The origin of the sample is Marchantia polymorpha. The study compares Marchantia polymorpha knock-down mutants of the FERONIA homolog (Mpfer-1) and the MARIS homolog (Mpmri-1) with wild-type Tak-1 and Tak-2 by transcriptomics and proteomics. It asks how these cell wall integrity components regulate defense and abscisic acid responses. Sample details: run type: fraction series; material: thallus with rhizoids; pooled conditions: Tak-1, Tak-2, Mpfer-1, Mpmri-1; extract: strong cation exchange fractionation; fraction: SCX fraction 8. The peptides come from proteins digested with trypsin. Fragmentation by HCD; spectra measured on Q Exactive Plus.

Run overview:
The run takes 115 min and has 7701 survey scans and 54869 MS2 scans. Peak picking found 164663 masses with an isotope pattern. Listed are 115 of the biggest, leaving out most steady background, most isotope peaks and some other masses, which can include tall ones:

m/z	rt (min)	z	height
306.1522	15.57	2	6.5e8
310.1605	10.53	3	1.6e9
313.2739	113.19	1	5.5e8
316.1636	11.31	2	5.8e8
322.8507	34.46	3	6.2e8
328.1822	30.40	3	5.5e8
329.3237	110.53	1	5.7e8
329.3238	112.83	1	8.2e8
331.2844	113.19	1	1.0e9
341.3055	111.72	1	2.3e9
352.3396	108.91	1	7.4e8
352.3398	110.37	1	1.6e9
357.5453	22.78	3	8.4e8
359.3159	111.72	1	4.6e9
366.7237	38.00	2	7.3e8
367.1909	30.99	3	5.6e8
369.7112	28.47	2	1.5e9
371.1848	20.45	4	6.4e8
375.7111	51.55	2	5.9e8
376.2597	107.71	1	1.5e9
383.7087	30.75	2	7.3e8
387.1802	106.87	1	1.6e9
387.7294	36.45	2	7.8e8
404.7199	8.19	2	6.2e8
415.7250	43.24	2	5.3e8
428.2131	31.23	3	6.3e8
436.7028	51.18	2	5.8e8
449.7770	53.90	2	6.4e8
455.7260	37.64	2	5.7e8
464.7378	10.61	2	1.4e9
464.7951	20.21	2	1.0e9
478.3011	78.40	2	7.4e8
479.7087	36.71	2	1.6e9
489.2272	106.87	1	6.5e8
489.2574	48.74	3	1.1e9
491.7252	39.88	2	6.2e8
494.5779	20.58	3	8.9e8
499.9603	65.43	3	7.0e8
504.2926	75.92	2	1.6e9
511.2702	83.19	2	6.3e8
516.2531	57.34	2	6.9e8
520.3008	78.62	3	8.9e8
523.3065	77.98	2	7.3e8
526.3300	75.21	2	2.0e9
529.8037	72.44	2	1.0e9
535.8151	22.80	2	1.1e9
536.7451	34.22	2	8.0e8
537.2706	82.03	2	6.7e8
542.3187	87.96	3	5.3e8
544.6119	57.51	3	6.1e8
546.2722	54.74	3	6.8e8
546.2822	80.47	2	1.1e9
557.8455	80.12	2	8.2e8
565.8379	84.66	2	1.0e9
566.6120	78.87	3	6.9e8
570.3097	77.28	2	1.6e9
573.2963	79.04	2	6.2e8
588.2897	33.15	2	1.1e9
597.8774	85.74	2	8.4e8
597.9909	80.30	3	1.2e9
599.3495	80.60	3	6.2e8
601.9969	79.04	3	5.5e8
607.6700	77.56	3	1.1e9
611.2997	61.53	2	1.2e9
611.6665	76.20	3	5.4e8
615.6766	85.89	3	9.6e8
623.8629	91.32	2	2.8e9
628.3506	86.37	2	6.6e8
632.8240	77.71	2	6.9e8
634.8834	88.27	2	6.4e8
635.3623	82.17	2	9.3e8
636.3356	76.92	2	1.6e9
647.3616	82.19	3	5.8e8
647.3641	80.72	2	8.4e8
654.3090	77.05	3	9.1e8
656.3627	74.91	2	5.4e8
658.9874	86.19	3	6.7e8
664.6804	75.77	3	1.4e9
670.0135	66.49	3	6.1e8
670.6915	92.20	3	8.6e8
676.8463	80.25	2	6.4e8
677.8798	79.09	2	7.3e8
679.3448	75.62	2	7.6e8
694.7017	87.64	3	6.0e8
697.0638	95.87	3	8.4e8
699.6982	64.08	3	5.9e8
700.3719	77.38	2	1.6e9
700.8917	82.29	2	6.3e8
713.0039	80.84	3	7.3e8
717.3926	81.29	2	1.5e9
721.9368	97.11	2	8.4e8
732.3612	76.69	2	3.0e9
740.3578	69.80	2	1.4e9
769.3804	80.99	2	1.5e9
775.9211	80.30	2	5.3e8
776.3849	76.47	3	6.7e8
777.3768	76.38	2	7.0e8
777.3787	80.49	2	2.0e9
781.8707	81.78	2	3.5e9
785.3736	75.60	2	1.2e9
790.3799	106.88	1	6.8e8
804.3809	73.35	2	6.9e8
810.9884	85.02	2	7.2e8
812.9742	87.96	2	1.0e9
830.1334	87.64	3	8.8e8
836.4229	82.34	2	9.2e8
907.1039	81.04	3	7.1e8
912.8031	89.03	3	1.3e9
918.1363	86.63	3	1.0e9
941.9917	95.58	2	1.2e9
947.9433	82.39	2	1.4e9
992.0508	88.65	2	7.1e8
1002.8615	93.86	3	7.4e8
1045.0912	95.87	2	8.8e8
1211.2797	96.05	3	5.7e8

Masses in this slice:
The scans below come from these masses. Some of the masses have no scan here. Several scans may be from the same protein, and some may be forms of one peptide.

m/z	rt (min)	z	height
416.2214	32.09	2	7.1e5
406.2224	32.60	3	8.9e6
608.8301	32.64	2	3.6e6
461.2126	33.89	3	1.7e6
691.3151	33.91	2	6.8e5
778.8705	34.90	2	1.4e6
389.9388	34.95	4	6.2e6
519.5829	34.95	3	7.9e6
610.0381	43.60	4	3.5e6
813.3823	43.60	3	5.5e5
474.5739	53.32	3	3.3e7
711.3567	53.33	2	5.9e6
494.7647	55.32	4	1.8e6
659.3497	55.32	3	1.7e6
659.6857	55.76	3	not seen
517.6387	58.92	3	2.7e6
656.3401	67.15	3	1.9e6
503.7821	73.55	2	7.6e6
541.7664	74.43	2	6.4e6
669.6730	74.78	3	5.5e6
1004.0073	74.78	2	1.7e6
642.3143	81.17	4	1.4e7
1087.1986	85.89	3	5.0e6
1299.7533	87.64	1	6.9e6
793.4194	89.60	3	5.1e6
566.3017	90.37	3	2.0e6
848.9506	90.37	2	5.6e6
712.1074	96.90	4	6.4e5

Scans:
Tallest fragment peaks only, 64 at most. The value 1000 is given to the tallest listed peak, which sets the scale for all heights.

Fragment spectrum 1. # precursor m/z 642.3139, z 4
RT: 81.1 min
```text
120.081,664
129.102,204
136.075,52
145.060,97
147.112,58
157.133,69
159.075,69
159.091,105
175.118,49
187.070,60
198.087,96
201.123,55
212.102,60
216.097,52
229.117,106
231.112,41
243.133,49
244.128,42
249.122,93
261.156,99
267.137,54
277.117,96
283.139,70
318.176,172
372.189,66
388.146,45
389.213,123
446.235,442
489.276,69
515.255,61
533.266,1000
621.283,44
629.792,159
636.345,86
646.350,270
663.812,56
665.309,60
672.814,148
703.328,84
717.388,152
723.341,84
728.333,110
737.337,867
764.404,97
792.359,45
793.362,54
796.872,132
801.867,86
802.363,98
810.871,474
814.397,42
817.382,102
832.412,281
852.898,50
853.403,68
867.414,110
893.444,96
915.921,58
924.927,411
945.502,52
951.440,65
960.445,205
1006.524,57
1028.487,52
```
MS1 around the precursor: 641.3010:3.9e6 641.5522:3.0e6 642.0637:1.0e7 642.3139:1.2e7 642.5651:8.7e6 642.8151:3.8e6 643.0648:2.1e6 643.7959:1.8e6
Interpretation: GSAPNIHDVHSTQEFLDALSGAGNK picked at isotope +1
Probability correct: 0.99
Runners-up: none close
Marked peaks:
imm(F)	120.081
y1-H2O	129.102
b2	145.060
y1	147.112
int(SA)	159.075
int(DA)	187.070
b3-H2O	198.087
int(LS)	201.123
int(PN)	212.102
b3	216.097
int(LD)	229.117
y2-NH3	244.128
int(EF-CO)	249.122
y2	261.156
y6²⁺	267.137
int(EF)	277.117
int(APN)	283.139
y3	318.176
y4-NH3	372.189
y4	389.213
y5	446.235
y6-H2O	515.255
y6	533.266
y7	646.350
b13-H2O²⁺	663.812
b13²⁺	672.814
y8	717.388
b14-H2O²⁺	728.333
b14²⁺	737.337
b8	792.359
b8 iso1	793.362
b15-H2O²⁺	801.867
b15-NH3²⁺	802.363
b15²⁺	810.871
y9-H2O	814.397
y9	832.412
b16²⁺	867.414
b17-H2O²⁺	915.921
b17²⁺	924.927
y10	945.502
b18-H2O²⁺	951.440
b18²⁺	960.445
b10	1028.487

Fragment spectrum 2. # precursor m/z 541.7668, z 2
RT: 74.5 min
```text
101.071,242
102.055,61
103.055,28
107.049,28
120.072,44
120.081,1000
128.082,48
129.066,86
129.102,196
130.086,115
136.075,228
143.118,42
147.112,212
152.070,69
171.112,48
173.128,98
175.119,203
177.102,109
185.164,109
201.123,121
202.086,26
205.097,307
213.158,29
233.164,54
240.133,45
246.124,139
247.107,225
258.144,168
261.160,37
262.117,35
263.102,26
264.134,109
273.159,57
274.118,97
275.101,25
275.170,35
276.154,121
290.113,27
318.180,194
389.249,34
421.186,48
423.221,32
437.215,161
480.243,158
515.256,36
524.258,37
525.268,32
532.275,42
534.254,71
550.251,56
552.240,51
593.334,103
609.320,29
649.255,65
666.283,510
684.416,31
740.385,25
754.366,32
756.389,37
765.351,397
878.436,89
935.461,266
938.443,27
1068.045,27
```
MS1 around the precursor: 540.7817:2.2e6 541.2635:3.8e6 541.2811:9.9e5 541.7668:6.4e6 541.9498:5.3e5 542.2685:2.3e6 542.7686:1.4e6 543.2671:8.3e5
Interpretation: FGLVNDFDR
Probability correct: 0.99
Runners-up: none close
Marked peaks:
imm(F)	120.081
int(GL-CO)	143.118
int(GL)	171.112
y1	175.119
a2	177.102
int(LV-CO)	185.164
b2	205.097
int(LV)	213.158
int(DF)	263.102
b3	318.180
y3	437.215
y4	552.240
y5-NH3	649.255
y5	666.283
y6	765.351
y7	878.436
y8	935.461

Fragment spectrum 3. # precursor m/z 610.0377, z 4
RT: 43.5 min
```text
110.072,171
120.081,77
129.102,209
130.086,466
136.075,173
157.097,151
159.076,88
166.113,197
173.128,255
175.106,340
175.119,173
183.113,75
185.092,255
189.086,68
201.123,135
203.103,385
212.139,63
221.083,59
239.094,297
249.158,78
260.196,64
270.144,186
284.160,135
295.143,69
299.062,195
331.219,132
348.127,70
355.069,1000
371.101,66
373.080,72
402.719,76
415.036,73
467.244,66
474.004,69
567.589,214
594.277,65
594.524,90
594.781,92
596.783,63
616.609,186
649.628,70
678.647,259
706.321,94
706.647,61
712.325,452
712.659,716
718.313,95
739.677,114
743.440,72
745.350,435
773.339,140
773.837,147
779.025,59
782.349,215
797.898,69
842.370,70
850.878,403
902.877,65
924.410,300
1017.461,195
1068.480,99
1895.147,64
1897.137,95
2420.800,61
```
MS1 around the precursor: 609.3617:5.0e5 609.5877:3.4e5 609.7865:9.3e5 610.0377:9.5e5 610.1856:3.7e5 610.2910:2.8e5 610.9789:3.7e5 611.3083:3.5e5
Interpretation: TTVTSVFHQEDEEEKTEDRR picked at isotope +1
Probability correct: 0.99
Runners-up: none close
Marked peaks:
imm(H)	110.072
imm(F)	120.081
y2²⁺	166.113
int(TV-CO)	173.128
a2	175.106
y1	175.119
int(TV-H2O)	183.113
b2-H2O	185.092
int(TS)	189.086
int(TV)	201.123
b2	203.103
b3-H2O	284.160
y2	331.219
y6²⁺	402.719
y7²⁺	467.244
y13³⁺	567.589
y14³⁺	616.609
y15³⁺	649.628
y16³⁺	678.647
y17³⁺	712.325
y17³⁺ iso1	712.659
y11²⁺	718.313
y18³⁺	745.350
y12-H2O²⁺	773.339
y12-NH3²⁺	773.837
y19³⁺	779.025
y12²⁺	782.349
y13-NH3²⁺	842.370
y13²⁺	850.878
y14²⁺	924.410
y16²⁺	1017.461

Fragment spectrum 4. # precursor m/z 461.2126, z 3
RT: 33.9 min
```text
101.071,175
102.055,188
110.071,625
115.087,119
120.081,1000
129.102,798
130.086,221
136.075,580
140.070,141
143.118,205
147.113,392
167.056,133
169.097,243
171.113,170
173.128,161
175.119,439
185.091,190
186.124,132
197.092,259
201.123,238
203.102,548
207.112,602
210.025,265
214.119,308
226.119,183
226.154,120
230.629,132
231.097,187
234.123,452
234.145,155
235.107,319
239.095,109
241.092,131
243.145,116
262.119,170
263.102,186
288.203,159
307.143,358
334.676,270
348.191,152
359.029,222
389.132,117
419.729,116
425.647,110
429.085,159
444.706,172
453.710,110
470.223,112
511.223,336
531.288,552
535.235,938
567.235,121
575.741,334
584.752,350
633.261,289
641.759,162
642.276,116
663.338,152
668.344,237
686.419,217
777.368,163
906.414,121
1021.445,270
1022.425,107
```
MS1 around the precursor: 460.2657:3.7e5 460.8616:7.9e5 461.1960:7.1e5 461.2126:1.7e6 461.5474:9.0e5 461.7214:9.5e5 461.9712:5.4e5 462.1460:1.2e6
Interpretation: VNFDENKPMC(cam)K
Probability correct: 0.99
Runners-up: none close
Marked peaks:
imm(E)	102.055
imm(F)	120.081
y1-H2O	129.102
y1-NH3	130.086
y1	147.113
a2	186.124
b2-NH3	197.092
b2	214.119
y2	307.143
int(PMC(cam))	389.132
y7-H2O²⁺	444.706
y7²⁺	453.710
y8²⁺	511.223
y4	535.235
y9²⁺	584.752
y10-NH3²⁺	633.261
y5	663.338
y6	777.368
y7	906.414
y8	1021.445

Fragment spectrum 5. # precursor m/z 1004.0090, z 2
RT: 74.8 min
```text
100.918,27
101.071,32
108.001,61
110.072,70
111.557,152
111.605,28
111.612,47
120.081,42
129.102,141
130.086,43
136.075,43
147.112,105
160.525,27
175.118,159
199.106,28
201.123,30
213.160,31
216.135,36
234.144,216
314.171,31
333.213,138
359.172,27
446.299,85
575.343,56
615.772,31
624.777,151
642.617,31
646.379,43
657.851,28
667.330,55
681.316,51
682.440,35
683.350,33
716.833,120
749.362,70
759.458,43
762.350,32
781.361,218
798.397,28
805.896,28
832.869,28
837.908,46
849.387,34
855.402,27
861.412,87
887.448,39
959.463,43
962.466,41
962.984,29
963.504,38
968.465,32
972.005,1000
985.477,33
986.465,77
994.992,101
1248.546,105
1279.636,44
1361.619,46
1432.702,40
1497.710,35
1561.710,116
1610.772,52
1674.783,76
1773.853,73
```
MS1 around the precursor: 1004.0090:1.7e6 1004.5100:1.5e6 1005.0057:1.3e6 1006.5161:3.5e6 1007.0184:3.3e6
Interpretation: SM(ox)LREEVTGNDIAEIVSK
Probability correct: 0.99
Runners-up: none close
Marked peaks:
y1-H2O	129.102
y1-NH3	130.086
y1	147.112
int(VT)	201.123
int(IV)	213.160
y2-H2O	216.135
y2	234.144
int(IAE)	314.171
y3	333.213
y4	446.299
y5	575.343
b11-H2O²⁺	615.772
b11²⁺	624.777
y6	646.379
b12²⁺	681.316
b13²⁺	716.833
y7	759.458
b6	762.350
b14²⁺	781.361
b15²⁺	837.908
b7	861.412
b16²⁺	887.448
b8	962.466
parent-CH4SO²⁺	972.005
parent-H2O²⁺	994.992
b11	1248.546
b12	1361.619
b13	1432.702
b14-CH4SO	1497.710
b14	1561.710
b15	1674.783
b16	1773.853

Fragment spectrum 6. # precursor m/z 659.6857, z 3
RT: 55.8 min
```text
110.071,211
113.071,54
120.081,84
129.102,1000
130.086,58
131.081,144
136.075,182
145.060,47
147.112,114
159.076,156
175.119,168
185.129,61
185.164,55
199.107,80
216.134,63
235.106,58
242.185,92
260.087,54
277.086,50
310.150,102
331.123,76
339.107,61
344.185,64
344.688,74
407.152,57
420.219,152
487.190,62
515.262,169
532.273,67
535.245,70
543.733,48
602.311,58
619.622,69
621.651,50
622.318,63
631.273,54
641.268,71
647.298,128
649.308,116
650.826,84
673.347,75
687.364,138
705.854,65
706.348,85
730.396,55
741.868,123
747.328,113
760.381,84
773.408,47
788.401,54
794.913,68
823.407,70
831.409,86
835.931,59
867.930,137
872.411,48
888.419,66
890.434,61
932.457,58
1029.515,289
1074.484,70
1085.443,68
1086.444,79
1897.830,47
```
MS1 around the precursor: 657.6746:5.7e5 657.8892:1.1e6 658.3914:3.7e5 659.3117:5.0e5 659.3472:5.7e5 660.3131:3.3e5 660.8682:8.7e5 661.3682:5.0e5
Interpretation: LKM(ox)EITSKPTALDEIDR picked at isotope +1
Probability correct: 0.99
Runners-up: none close
Marked peaks:
y1	175.119
b2	242.185
y9²⁺	515.262
y4	532.273
y16³⁺	621.651
y5	647.298
y12²⁺	673.347
y6	760.381
y7	831.409
y15-CH4SO²⁺	835.931
y15²⁺	867.930
y8	932.457
y9	1029.515

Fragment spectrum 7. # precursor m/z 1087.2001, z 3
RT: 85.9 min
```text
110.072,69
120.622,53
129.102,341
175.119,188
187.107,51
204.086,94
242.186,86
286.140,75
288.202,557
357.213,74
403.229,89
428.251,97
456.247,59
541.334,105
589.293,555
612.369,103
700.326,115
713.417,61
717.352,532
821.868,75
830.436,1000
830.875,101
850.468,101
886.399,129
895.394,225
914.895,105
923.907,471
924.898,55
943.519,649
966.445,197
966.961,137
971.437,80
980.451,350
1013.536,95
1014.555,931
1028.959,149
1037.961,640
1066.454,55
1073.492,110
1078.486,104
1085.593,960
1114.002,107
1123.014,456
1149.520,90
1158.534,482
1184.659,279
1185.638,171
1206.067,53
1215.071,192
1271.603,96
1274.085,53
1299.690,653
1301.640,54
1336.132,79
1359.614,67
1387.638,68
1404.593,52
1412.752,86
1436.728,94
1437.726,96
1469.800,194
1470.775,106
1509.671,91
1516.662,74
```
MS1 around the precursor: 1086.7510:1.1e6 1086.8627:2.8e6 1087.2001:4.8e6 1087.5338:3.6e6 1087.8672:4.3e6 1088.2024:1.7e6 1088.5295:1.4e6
Interpretation: LKDAIATHYGDSDEGSEGIDVAAILQGEDLR picked at isotope +1
Probability correct: 0.99
Runners-up: none close
Marked peaks:
imm(H)	110.072
y1	175.119
b2	242.186
int(GID)	286.140
y2	288.202
b3	357.213
y3	403.229
b4	428.251
b5	541.334
y5	589.293
b6	612.369
y6-NH3	700.326
b7	713.417
y6	717.352
b16-H2O²⁺	821.868
y7	830.436
b16²⁺	830.875
b8	850.468
b17-H2O²⁺	886.399
b17²⁺	895.394
b18-H2O²⁺	914.895
b18²⁺	923.907
y8	943.519
b19-H2O²⁺	971.437
b19²⁺	980.451
b9	1013.536
y9	1014.555
b20-H2O²⁺	1028.959
b20²⁺	1037.961
b21-H2O²⁺	1078.486
y10	1085.593
b22-H2O²⁺	1114.002
b22²⁺	1123.014
b23-H2O²⁺	1149.520
b23²⁺	1158.534
y11	1184.659
b24-H2O²⁺	1206.067
b24²⁺	1215.071
b25²⁺	1271.603
y12	1299.690
y26²⁺	1359.614
b13	1387.638
y14	1469.800

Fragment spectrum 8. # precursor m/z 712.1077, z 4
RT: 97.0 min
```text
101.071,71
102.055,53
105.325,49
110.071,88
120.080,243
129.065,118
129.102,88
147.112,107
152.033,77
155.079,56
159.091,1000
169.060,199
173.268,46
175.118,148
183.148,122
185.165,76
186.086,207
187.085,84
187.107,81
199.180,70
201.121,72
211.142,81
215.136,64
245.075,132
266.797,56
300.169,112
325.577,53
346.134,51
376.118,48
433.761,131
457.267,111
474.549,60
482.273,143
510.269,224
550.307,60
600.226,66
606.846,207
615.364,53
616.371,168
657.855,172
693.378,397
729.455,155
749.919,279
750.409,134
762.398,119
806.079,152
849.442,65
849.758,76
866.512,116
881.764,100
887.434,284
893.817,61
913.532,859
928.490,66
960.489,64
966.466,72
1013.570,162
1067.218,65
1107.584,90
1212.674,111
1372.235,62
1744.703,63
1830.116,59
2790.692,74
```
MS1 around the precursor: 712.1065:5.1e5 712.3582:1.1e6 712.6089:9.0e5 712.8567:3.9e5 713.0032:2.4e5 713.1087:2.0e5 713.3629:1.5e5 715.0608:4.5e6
Interpretation: GQDEMATEKDEIIASDVFHLLQTVR
Probability correct: 0.99
Runners-up: none close
Marked peaks:
imm(Q)	101.071
imm(E)	102.055
imm(H)	110.071
imm(F)	120.080
b2-NH3	169.060
y1	175.118
b2	186.086
y7²⁺	433.761
y5	616.371
y11²⁺	657.855
y12²⁺	693.378
y6	729.455
y13²⁺	749.919
y20³⁺	762.398
y21³⁺	806.079
y7	866.512
y23³⁺	887.434
y16²⁺	928.490
y8	1013.570
y19²⁺	1107.584

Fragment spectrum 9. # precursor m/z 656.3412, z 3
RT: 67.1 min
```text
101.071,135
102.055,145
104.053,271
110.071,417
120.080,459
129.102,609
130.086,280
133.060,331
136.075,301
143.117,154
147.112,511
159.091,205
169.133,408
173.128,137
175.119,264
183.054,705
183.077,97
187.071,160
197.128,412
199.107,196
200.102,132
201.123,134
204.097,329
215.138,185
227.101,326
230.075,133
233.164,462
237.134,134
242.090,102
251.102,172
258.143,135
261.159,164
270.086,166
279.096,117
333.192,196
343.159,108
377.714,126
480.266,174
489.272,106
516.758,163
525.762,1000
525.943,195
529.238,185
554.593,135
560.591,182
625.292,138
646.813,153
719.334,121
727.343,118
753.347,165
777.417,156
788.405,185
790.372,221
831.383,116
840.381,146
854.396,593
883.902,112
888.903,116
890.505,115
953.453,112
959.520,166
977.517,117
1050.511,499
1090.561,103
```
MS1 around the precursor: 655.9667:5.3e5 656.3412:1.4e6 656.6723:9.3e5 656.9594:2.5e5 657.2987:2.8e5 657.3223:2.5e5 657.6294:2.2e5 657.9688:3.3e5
Interpretation: DYIHVQDLATGHSAALQK
Probability correct: 0.90
Runners-up: none close
Marked peaks:
imm(Q)	101.071
imm(H)	110.071
y1-H2O	129.102
y1-NH3	130.086
imm(Y)	136.075
y1	147.112
a2	251.102
y2-NH3	258.143
b2	279.096
y7²⁺	377.714
y15³⁺	525.943
b4	529.238
b13²⁺	719.334
y15²⁺	788.405
b15²⁺	790.372

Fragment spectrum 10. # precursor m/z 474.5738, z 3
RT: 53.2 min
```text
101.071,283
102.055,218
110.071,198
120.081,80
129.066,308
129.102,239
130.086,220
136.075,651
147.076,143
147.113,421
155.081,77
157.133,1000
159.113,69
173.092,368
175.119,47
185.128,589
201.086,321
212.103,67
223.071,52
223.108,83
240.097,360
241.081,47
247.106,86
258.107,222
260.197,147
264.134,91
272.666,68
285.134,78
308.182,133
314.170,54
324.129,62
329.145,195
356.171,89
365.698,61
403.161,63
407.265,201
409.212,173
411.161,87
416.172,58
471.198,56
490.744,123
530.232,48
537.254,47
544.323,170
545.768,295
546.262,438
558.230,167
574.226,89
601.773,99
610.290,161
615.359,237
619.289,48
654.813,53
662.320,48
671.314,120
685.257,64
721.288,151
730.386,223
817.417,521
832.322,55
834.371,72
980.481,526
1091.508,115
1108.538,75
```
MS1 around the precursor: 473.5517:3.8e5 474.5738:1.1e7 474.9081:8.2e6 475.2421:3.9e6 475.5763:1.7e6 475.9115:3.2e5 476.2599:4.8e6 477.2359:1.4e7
Interpretation: LAEQYSDAHFIK
Probability correct: 0.99
Runners-up: none close
Marked peaks:
imm(Q)	101.071
imm(E)	102.055
imm(H)	110.071
imm(F)	120.081
y1-H2O	129.102
y1-NH3	130.086
imm(Y)	136.075
y1	147.113
a2	157.133
int(AE-CO)	173.092
b2	185.128
int(AE)	201.086
int(EQ-H2O)	240.097
int(EQ)	258.107
y2	260.197
y4²⁺	272.666
int(HF)	285.134
y5²⁺	308.182
b3	314.170
int(DAH)	324.129
int(AEQ)	329.145
int(AHF)	356.171
y6²⁺	365.698
y3	407.265
y7²⁺	409.212
int(SDAH)	411.161
int(DAHF)	471.198
y8²⁺	490.744
y4	544.323
y9-H2O²⁺	545.768
y9-NH3²⁺	546.262
y10-H2O²⁺	610.290
y5	615.359
y10²⁺	619.289
y11²⁺	654.813
y6	730.386
y7	817.417
y8	980.481
y9-NH3	1091.508
y9	1108.538

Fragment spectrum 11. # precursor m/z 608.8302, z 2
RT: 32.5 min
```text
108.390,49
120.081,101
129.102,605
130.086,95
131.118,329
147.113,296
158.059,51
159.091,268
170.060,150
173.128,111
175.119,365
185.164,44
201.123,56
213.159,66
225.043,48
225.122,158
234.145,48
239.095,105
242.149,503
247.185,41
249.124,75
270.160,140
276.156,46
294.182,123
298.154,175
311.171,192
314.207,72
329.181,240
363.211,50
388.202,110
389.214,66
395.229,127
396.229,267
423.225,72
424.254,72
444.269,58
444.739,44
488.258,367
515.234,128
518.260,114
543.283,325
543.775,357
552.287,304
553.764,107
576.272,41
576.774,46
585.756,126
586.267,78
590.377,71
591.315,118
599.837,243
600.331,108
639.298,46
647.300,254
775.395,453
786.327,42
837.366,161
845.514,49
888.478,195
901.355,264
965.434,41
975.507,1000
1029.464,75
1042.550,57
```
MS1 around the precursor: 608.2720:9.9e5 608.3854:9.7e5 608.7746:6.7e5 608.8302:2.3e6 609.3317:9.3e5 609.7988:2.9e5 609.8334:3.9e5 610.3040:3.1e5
Interpretation: IQSIKEEVDR
Probability correct: 0.99
Runners-up: none close
Marked peaks:
int(SI-CO)	173.128
y1	175.119
int(SI)	201.123
b2-NH3	225.122
b2	242.149
b3-H2O	311.171
b3	329.181
y6²⁺	388.202
y3	389.214
b4-H2O	424.254
y7²⁺	444.739
y8²⁺	488.258
y4	518.260
y9-H2O²⁺	543.283
y9-NH3²⁺	543.775
y9²⁺	552.287
y5	647.300
y6	775.395
y7	888.478
y8	975.507
b9	1042.550

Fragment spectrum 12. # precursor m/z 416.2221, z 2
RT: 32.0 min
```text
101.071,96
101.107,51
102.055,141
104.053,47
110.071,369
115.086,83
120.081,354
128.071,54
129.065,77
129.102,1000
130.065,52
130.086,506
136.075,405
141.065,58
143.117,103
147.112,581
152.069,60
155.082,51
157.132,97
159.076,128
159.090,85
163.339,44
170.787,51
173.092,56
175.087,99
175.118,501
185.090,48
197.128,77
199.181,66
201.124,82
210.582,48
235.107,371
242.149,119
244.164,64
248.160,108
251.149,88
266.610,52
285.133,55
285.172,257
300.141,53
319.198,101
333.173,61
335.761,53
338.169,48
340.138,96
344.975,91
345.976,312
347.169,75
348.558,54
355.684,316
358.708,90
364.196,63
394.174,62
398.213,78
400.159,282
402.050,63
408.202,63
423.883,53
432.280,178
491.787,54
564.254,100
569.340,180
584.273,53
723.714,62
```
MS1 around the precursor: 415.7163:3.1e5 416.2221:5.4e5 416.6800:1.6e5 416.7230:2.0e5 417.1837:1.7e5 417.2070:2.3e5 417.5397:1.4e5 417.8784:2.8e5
Interpretation: DFHLATK
Probability correct: 0.99
Runners-up: none close
Marked peaks:
imm(K)	101.107
imm(H)	110.071
imm(F)	120.081
y1-H2O	129.102
y1-NH3	130.086
y1	147.112
a2	235.107
y2	248.160
y5²⁺	285.172
y3	319.198
y6²⁺	358.708
b3	400.159
y4	432.280
y5	569.340
b5	584.273

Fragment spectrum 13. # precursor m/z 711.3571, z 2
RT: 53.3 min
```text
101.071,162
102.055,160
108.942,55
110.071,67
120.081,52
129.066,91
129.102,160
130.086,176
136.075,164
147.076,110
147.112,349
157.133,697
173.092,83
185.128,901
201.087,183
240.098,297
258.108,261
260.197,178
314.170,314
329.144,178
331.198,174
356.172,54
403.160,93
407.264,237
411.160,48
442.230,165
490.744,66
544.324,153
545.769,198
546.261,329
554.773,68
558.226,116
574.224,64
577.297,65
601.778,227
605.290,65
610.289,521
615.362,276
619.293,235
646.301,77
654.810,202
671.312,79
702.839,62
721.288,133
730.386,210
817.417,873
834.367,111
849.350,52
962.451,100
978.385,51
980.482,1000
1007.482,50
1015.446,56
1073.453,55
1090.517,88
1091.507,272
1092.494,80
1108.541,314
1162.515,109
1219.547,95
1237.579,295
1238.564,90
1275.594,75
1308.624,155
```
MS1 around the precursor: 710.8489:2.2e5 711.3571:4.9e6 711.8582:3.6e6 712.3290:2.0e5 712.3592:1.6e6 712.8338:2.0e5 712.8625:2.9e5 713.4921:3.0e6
Same neutral mass as scan 10, in a different charge state and at about the same time. Recurring here: that scan's y5, y6, y7, y8, y8²⁺, y9, y10²⁺ and y11²⁺.
Interpretation: LAEQYSDAHFIK
Probability correct: 0.99
Runners-up: none close
Marked peaks:
imm(Q)	101.071
imm(E)	102.055
imm(H)	110.071
imm(F)	120.081
y1-H2O	129.102
y1-NH3	130.086
imm(Y)	136.075
y1	147.112
a2	157.133
int(AE-CO)	173.092
b2	185.128
int(AE)	201.087
int(EQ-H2O)	240.098
int(EQ)	258.108
y2	260.197
b3	314.170
int(AEQ)	329.144
int(AHF)	356.172
y3	407.264
int(SDAH)	411.160
b4	442.230
y8²⁺	490.744
y4	544.324
y9-H2O²⁺	545.769
y9-NH3²⁺	546.261
y9²⁺	554.773
a5	577.297
b5	605.290
y10-H2O²⁺	610.289
y5	615.362
y10²⁺	619.293
y11-NH3²⁺	646.301
y11²⁺	654.810
parent-NH3²⁺	702.839
y6	730.386
y7	817.417
y8	980.482
b9	1015.446
y9-NH3	1091.507
y9	1108.541
b10	1162.515
y10	1237.579
b11	1275.594
y11	1308.624

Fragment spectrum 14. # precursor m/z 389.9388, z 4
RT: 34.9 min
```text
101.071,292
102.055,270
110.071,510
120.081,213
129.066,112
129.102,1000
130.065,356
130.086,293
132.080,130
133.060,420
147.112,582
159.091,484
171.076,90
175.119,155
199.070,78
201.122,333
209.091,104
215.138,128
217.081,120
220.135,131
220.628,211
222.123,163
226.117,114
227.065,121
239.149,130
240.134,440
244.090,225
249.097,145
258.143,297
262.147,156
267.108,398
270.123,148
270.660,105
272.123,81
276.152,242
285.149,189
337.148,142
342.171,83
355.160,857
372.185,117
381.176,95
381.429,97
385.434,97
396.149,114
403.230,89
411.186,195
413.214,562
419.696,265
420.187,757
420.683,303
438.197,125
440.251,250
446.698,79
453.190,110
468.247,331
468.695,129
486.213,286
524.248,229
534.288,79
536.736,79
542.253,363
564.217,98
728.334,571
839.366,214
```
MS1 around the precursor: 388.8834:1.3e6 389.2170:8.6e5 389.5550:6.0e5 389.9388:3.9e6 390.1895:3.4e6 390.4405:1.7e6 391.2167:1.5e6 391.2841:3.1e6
Interpretation: QKDLTDQWEHEK
Probability correct: 0.99
Runners-up: none close
Marked peaks:
a1	101.071
imm(E)	102.055
imm(H)	110.071
b2-H2O²⁺	120.081
y1-H2O	129.102
y1-NH3	130.086
y1	147.112
imm(W)	159.091
int(TD-H2O)	199.070
int(LT)	215.138
int(TD)	217.081
b2-H2O	239.149
b2-NH3	240.134
int(DQ)	244.090
int(EH-H2O)	249.097
y2-H2O	258.143
int(EH)	267.108
y2	276.152
b5-NH3²⁺	285.149
b6-H2O²⁺	342.171
b3-NH3	355.160
b3	372.185
parent-H2O⁴⁺	385.434
int(EHE)	396.149
y3	413.214
y6-H2O²⁺	419.696
y6-NH3²⁺	420.187
b4-NH3	468.247
y7²⁺	486.213
y4-H2O	524.248
y8²⁺	536.736
y4	542.253
y5	728.334
y6-NH3	839.366

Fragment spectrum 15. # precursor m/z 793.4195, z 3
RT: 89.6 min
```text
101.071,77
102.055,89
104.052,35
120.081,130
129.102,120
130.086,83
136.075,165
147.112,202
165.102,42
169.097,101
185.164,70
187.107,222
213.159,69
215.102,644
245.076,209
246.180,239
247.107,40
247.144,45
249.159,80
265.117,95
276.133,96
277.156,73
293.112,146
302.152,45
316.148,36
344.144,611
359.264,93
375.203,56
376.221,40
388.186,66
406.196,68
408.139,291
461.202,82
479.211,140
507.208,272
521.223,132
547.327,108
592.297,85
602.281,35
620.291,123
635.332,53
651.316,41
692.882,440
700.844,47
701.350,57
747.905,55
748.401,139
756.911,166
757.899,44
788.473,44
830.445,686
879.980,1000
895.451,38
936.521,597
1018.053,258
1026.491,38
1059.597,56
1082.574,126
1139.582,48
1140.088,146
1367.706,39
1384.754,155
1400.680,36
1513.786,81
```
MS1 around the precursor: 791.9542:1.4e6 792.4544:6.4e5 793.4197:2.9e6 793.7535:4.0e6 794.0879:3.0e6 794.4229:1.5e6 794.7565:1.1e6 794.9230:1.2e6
Interpretation: VDEYIVFQPLDRDQIGMIVK
Probability correct: 0.99
Runners-up: none close
Marked peaks:
imm(Q)	101.071
imm(E)	102.055
imm(M)	104.052
imm(F)	120.081
y1-H2O	129.102
y1-NH3	130.086
imm(Y)	136.075
y1	147.112
int(IV-CO)	185.164
a2	187.107
int(IV)	213.159
b2	215.102
int(DE)	245.076
y2	246.180
int(VF)	247.144
int(YI-CO)	249.159
int(EY-CO)	265.117
int(FQ)	276.133
int(YI)	277.156
int(EY)	293.112
int(IGM)	302.152
a3	316.148
b3	344.144
y3	359.264
int(VFQ)	375.203
int(YIV)	376.221
int(EYI-H2O)	388.186
int(EYI)	406.196
int(DEY)	408.139
a4	479.211
b4	507.208
int(DEYI)	521.223
y5	547.327
a5	592.297
b5-H2O	602.281
b5	620.291
y12²⁺	692.882
b6-H2O	701.350
y13-H2O²⁺	747.905
y13-NH3²⁺	748.401
y13²⁺	756.911
y7	788.473
y14²⁺	830.445
y15²⁺	879.980
y16²⁺	936.521
y17²⁺	1018.053
y9	1059.597
y18²⁺	1082.574
y19²⁺	1140.088
y12	1384.754

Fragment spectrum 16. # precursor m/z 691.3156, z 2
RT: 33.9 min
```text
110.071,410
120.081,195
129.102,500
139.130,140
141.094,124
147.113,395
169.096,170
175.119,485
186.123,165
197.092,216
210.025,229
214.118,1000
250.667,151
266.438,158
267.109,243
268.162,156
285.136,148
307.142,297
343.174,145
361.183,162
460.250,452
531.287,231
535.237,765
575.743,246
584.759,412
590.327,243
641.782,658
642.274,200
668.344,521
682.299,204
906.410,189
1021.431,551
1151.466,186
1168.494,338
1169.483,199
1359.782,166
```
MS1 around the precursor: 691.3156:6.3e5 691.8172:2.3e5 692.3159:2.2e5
The same neutral mass as scan 4, in a different charge state and at about the same time. Recurring here: scan 4's b2, y1, y2, y4, y7, y8 and y9²⁺.
Interpretation: VNFDENKPMC(cam)K
Probability correct: 0.99
Runners-up: none close
Marked peaks:
imm(F)	120.081
y1-H2O	129.102
y1	147.113
a2	186.123
b2-NH3	197.092
b2	214.118
y2	307.142
b3-H2O	343.174
b3	361.183
y4	535.237
y9²⁺	584.759
y10²⁺	641.782
parent-H2O²⁺	682.299
y7	906.410
y8	1021.431
y9-NH3	1151.466
y9	1168.494

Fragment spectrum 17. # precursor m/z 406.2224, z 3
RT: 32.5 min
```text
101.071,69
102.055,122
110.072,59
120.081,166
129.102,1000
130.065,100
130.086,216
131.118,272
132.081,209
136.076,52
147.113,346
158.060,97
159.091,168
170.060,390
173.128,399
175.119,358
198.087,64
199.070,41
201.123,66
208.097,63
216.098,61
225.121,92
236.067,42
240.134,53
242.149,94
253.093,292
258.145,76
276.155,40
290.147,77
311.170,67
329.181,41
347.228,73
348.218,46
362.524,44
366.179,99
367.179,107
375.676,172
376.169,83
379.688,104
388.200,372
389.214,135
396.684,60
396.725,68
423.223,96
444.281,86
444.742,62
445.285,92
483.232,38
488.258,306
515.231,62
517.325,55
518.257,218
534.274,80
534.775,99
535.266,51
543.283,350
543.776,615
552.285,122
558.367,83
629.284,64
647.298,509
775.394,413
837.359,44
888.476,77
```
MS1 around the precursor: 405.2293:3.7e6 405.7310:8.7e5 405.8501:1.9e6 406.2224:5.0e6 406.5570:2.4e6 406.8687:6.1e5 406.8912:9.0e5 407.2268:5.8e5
The same neutral mass as scan 11, at another charge and at about the same time. Recurring here: scan 11's y4, y5, y6, y6²⁺, y7, y7²⁺, y8²⁺ and y9²⁺.
Interpretation: IQSIKEEVDR
Probability correct: 0.99
Runners-up: none close
Marked peaks:
imm(Q)	101.071
imm(E)	102.055
int(SI-CO)	173.128
y1	175.119
int(QS-H2O)	198.087
int(SI)	201.123
int(QS)	216.098
b2-NH3	225.121
int(KE-H2O)	240.134
b2	242.149
int(KE)	258.145
y2	290.147
b3-H2O	311.170
b3	329.181
y6-NH3²⁺	379.688
y6²⁺	388.200
y3	389.214
y7²⁺	444.742
y8²⁺	488.258
y4	518.257
y9-H2O²⁺	543.283
y9-NH3²⁺	543.776
y9²⁺	552.285
y5-H2O	629.284
y5	647.298
y6	775.394
y7	888.476

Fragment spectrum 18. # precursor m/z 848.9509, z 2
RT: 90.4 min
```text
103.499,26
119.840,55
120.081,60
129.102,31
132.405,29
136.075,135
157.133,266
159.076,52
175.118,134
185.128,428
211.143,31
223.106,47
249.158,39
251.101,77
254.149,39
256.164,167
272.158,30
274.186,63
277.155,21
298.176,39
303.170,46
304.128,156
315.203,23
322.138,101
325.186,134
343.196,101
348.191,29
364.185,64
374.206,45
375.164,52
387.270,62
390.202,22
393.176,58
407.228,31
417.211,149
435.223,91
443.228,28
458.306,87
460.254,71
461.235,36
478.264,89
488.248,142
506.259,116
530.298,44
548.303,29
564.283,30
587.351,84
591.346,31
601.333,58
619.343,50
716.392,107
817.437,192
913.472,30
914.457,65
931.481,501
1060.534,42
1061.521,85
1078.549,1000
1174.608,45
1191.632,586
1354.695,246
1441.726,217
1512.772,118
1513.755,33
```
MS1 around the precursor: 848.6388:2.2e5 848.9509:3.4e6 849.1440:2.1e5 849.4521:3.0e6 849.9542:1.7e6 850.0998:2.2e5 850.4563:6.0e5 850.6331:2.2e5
Interpretation: ALASYLFNTEEALVR
Probability correct: 0.99
Runners-up: none close
Marked peaks:
imm(F)	120.081
imm(Y)	136.075
a2	157.133
int(AS)	159.076
y1	175.118
b2	185.128
int(SY-CO)	223.106
int(YL-CO)	249.158
int(SY)	251.101
int(LAS-H2O)	254.149
b3	256.164
int(LAS)	272.158
y2	274.186
int(YL)	277.155
int(ASY-H2O)	304.128
a4	315.203
int(ASY)	322.138
b4-H2O	325.186
b4	343.196
int(SYL)	364.185
y3	387.270
int(LASY)	435.223
y4	458.306
a5	478.264
b5-H2O	488.248
b5	506.259
y5	587.351
a6	591.346
b6-H2O	601.333
b6	619.343
y6	716.392
y7	817.437
y8-H2O	913.472
y8-NH3	914.457
y8	931.481
y9-H2O	1060.534
y9-NH3	1061.521
y9	1078.549
y10-NH3	1174.608
y10	1191.632
y11	1354.695
y12	1441.726
y13	1512.772

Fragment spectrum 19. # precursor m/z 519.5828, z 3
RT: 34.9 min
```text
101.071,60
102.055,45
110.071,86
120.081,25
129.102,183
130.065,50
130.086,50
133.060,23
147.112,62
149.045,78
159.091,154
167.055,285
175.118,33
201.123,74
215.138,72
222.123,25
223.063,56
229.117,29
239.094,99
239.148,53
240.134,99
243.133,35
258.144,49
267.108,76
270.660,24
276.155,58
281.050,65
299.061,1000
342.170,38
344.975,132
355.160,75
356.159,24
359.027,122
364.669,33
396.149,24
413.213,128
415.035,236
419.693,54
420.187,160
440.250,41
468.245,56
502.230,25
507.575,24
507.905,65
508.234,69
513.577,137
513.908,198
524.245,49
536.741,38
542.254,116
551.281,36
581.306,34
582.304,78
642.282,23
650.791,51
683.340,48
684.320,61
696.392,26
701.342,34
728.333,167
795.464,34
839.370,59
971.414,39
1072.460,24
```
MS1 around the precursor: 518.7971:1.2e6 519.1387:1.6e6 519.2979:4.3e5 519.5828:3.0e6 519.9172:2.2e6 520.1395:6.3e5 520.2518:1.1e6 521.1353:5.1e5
The same neutral mass as scan 14, at another charge and at about the same time. Shared peaks include scan 14's y1, y2, y3, y4, y5 and y8²⁺.
Interpretation: QKDLTDQWEHEK
Probability correct: 0.99
Runners-up: none close
Marked peaks:
a1	101.071
imm(E)	102.055
imm(H)	110.071
b2-H2O²⁺	120.081
y1-H2O	129.102
y1-NH3	130.086
y1	147.112
imm(W)	159.091
int(DL-CO)	201.123
int(LT)	215.138
int(DL)	229.117
b2-H2O	239.148
b2-NH3	240.134
y2-H2O	258.144
int(EH)	267.108
y2	276.155
b6-H2O²⁺	342.170
b3-NH3	355.160
y5-NH3²⁺	356.159
y5²⁺	364.669
int(EHE)	396.149
y3	413.213
y6-H2O²⁺	419.693
y6-NH3²⁺	420.187
b4-NH3	468.245
parent-H2O³⁺	513.577
parent-NH3³⁺	513.908
y4-H2O	524.245
y8²⁺	536.741
y4	542.254
y10-NH3²⁺	642.282
y10²⁺	650.791
b6-H2O	683.340
b6-NH3	684.320
b6	701.342
y5	728.333
y6-NH3	839.370
y7	971.414
y8	1072.460

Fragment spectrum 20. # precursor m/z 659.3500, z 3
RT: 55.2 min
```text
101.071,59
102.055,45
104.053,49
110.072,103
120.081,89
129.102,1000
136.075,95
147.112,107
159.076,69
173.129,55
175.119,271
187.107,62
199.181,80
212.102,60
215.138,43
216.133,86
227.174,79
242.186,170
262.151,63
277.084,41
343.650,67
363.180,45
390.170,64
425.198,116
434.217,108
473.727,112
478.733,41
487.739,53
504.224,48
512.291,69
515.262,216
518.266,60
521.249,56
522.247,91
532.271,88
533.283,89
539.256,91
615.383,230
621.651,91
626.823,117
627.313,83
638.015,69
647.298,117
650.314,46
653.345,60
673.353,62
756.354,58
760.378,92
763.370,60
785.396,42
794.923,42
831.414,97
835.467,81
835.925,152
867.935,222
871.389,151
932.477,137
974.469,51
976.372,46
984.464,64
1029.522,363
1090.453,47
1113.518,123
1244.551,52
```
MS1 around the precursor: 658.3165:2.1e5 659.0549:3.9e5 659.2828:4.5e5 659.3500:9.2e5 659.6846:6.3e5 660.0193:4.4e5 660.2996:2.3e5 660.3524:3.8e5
Interpretation: LKM(ox)EITSKPTALDEIDR
Probability correct: 0.99
Runners-up: none close
Marked peaks:
imm(E)	102.055
imm(M)	104.053
y1	175.119
b2	242.186
int(M(ox)EI)	390.170
y9²⁺	515.262
b4	518.266
y4	532.271
y16³⁺	621.651
parent-CH4SO³⁺	638.015
y5	647.298
parent-H2O³⁺	653.345
y12²⁺	673.353
y6	760.378
y14-H2O²⁺	785.396
y7	831.414
y15²⁺	867.935
y8	932.477
y9	1029.522

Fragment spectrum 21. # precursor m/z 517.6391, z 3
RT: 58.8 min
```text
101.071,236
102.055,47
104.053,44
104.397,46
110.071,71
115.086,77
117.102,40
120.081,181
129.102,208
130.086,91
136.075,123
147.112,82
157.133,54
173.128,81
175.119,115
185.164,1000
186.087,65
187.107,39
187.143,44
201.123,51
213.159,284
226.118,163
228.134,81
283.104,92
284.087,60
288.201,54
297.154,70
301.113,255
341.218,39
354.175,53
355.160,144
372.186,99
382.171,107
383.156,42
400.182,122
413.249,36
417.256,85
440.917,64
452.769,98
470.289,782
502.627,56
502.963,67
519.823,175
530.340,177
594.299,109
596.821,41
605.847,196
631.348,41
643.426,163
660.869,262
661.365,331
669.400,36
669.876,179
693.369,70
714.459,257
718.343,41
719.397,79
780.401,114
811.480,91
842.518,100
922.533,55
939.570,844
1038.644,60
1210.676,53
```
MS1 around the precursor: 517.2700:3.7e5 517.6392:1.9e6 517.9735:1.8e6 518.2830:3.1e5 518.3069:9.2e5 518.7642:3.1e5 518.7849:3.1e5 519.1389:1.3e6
Interpretation: IVQGDVPQALINRK
Probability correct: 0.99
Runners-up: none close
Marked peaks:
imm(Q)	101.071
y1-H2O	129.102
y1-NH3	130.086
y1	147.112
a2	185.164
int(QG)	186.087
b2	213.159
int(PQ)	226.118
int(VQ)	228.134
int(PQA)	297.154
int(QGD)	301.113
b3	341.218
int(VQGD)	400.182
y7-NH3²⁺	413.249
y3	417.256
y8²⁺	470.289
y9²⁺	519.823
y4	530.340
y11²⁺	605.847
y5	643.426
y12-H2O²⁺	660.869
y12-NH3²⁺	661.365
y12²⁺	669.876
y6	714.459
y7	842.518
y8	939.570
y9	1038.644
y11	1210.676

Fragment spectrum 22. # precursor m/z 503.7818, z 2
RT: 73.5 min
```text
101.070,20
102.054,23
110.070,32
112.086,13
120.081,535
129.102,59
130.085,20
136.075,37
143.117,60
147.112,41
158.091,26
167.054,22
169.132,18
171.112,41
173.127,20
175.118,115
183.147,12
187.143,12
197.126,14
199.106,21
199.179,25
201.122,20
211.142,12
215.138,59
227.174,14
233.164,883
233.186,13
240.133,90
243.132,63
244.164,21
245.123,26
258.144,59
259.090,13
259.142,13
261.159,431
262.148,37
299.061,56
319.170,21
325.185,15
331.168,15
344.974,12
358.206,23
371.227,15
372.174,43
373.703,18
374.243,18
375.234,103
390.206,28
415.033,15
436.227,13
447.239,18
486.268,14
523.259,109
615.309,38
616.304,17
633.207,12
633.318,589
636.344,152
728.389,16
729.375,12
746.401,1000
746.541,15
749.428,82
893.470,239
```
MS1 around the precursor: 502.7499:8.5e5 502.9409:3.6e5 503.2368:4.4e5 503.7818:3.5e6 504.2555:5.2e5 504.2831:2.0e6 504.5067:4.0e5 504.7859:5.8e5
Interpretation: LFIEEISR
Probability correct: 0.99
Runners-up: none close
Marked peaks:
imm(E)	102.054
imm(R-NH3)	112.086
imm(F)	120.081
y1-NH3	158.091
int(IS-CO)	173.127
y1	175.118
int(IS)	201.122
int(IE-CO)	215.138
a2	233.164
int(IE)	243.132
y2-NH3	245.123
int(EE)	259.090
b2	261.159
y2	262.148
y3-NH3	358.206
int(IEE)	372.174
y6²⁺	373.703
b3	374.243
y3	375.234
y7²⁺	447.239
y4-H2O	486.268
y5-H2O	615.309
y5	633.318
y6-H2O	728.389
y6-NH3	729.375
y6	746.401
y7	893.470

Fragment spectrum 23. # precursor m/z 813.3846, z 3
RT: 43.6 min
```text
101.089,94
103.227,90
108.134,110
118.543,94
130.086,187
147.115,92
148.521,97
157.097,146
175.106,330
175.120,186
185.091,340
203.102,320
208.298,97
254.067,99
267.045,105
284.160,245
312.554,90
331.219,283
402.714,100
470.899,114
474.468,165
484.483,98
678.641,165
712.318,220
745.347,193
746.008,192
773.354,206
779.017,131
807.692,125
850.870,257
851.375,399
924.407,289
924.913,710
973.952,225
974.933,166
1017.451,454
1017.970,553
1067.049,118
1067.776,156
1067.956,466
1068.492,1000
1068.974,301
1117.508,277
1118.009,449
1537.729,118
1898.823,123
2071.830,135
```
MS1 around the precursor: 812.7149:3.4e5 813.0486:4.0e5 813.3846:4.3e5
Interpretation: TTVTSVFHQEDEEEKTEDRR picked at isotope +2
Probability correct: 0.90
Runners-up: none close
Marked peaks:
a2	175.106
y1	175.120
b2-H2O	185.091
b2	203.102
b3-H2O	284.160
y2	331.219
y6²⁺	402.714
y17³⁺	712.318
y18³⁺	745.347
y12-H2O²⁺	773.354
y13²⁺	850.870
y13²⁺ iso1	851.375
y14²⁺	924.407
y14²⁺ iso1	924.913
y15²⁺	973.952
y16²⁺	1017.451
y18²⁺	1117.508
y18²⁺ iso1	1118.009

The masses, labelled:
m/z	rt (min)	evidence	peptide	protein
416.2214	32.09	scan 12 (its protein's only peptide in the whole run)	DFHLATK	RAVE complex protein Rav1 C-terminal domain-containing protein (A0AAF6ASL9) (rests on one peptide)
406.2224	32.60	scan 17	IQSIKEEVDR	Clp R domain-containing protein (A0A176WPN8)
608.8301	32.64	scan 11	IQSIKEEVDR	Clp R domain-containing protein (A0A176WPN8)
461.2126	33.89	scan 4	VNFDENKPMC(cam)K	Thioredoxin domain-containing protein (A0A176VCP7)
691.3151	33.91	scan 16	VNFDENKPMC(cam)K	Thioredoxin domain-containing protein (A0A176VCP7)
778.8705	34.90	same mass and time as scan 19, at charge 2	QKDLTDQWEHEK	Clp R domain-containing protein (A0A176WPN8)
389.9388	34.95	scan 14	QKDLTDQWEHEK	Clp R domain-containing protein (A0A176WPN8)
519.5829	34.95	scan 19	QKDLTDQWEHEK	Clp R domain-containing protein (A0A176WPN8)
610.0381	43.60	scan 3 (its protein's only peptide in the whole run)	TTVTSVFHQEDEEEKTEDRR picked at isotope +1	RRM domain-containing protein (A0A176WNL9) (rests on one peptide)
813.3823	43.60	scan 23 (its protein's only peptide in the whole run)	TTVTSVFHQEDEEEKTEDRR picked at isotope +2	RRM domain-containing protein (A0A176WNL9) (rests on one peptide)
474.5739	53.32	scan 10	LAEQYSDAHFIK	Thioredoxin domain-containing protein (A0A176VCP7)
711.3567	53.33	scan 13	LAEQYSDAHFIK	Thioredoxin domain-containing protein (A0A176VCP7)
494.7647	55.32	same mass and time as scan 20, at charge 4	LKM(ox)EITSKPTALDEIDR	Clp R domain-containing protein (A0A176WPN8)
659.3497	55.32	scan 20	LKM(ox)EITSKPTALDEIDR	Clp R domain-containing protein (A0A176WPN8)
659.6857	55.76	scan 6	LKM(ox)EITSKPTALDEIDR picked at isotope +1	Clp R domain-containing protein (A0A176WPN8)
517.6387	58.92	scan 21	IVQGDVPQALINRK	Clp R domain-containing protein (A0A176WPN8)
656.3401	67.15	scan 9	DYIHVQDLATGHSAALQK	UDP-glucose 4-epimerase (A0AAF6BXJ7)
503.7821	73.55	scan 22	LFIEEISR	UDP-glucose 4-epimerase (A0AAF6BXJ7)
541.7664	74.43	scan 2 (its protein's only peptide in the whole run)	FGLVNDFDR	RRM domain-containing protein (A0A176WNL9) (rests on one peptide)
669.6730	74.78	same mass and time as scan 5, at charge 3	SM(ox)LREEVTGNDIAEIVSK	Clp R domain-containing protein (A0A176WPN8)
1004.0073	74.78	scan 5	SM(ox)LREEVTGNDIAEIVSK	Clp R domain-containing protein (A0A176WPN8)
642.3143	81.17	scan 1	GSAPNIHDVHSTQEFLDALSGAGNK picked at isotope +1	Thioredoxin domain-containing protein (A0A176VCP7)
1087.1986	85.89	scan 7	LKDAIATHYGDSDEGSEGIDVAAILQGEDLR picked at isotope +1	Thioredoxin domain-containing protein (A0A176VCP7)
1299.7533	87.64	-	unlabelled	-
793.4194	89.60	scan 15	VDEYIVFQPLDRDQIGMIVK	Clp R domain-containing protein (A0A176WPN8)
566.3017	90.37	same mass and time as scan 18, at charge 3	ALASYLFNTEEALVR	Clp R domain-containing protein (A0A176WPN8)
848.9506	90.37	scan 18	ALASYLFNTEEALVR	Clp R domain-containing protein (A0A176WPN8)
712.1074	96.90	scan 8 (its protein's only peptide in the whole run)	GQDEMATEKDEIIASDVFHLLQTVR	Small-subunit processome Utp12 domain-containing protein (A0A176WHU0) (rests on one peptide)

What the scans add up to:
- Scans 1, 4, 7, 10, 13 and 16: 4 peptides of Thioredoxin domain-containing protein (AXG93_4448s1140, A0A176VCP7). These scans cover residues 118-142, 166-188 and 221-251 of its 289 residues.
- Scans 2, 3 and 23: 2 peptides of RRM domain-containing protein (AXG93_1593s1700, A0A176WNL9). These scans cover residues 423-431 and 779-798 of its 1045 residues.
- Scans 5, 6, 11, 14, 15, 17, 18, 19, 20 and 21: 7 peptides of Clp R domain-containing protein (AXG93_2528s1600, A0A176WPN8). These scans cover residues 329-342, 507-523, 561-572, 578-587, 635-652, 727-741 and 873-892 of its 1006 residues.
- Scans 9 and 22: 2 peptides of UDP-glucose 4-epimerase (Mp_7g08810, A0AAF6BXJ7). These scans cover residues 162-169 and 240-257 of its 363 residues.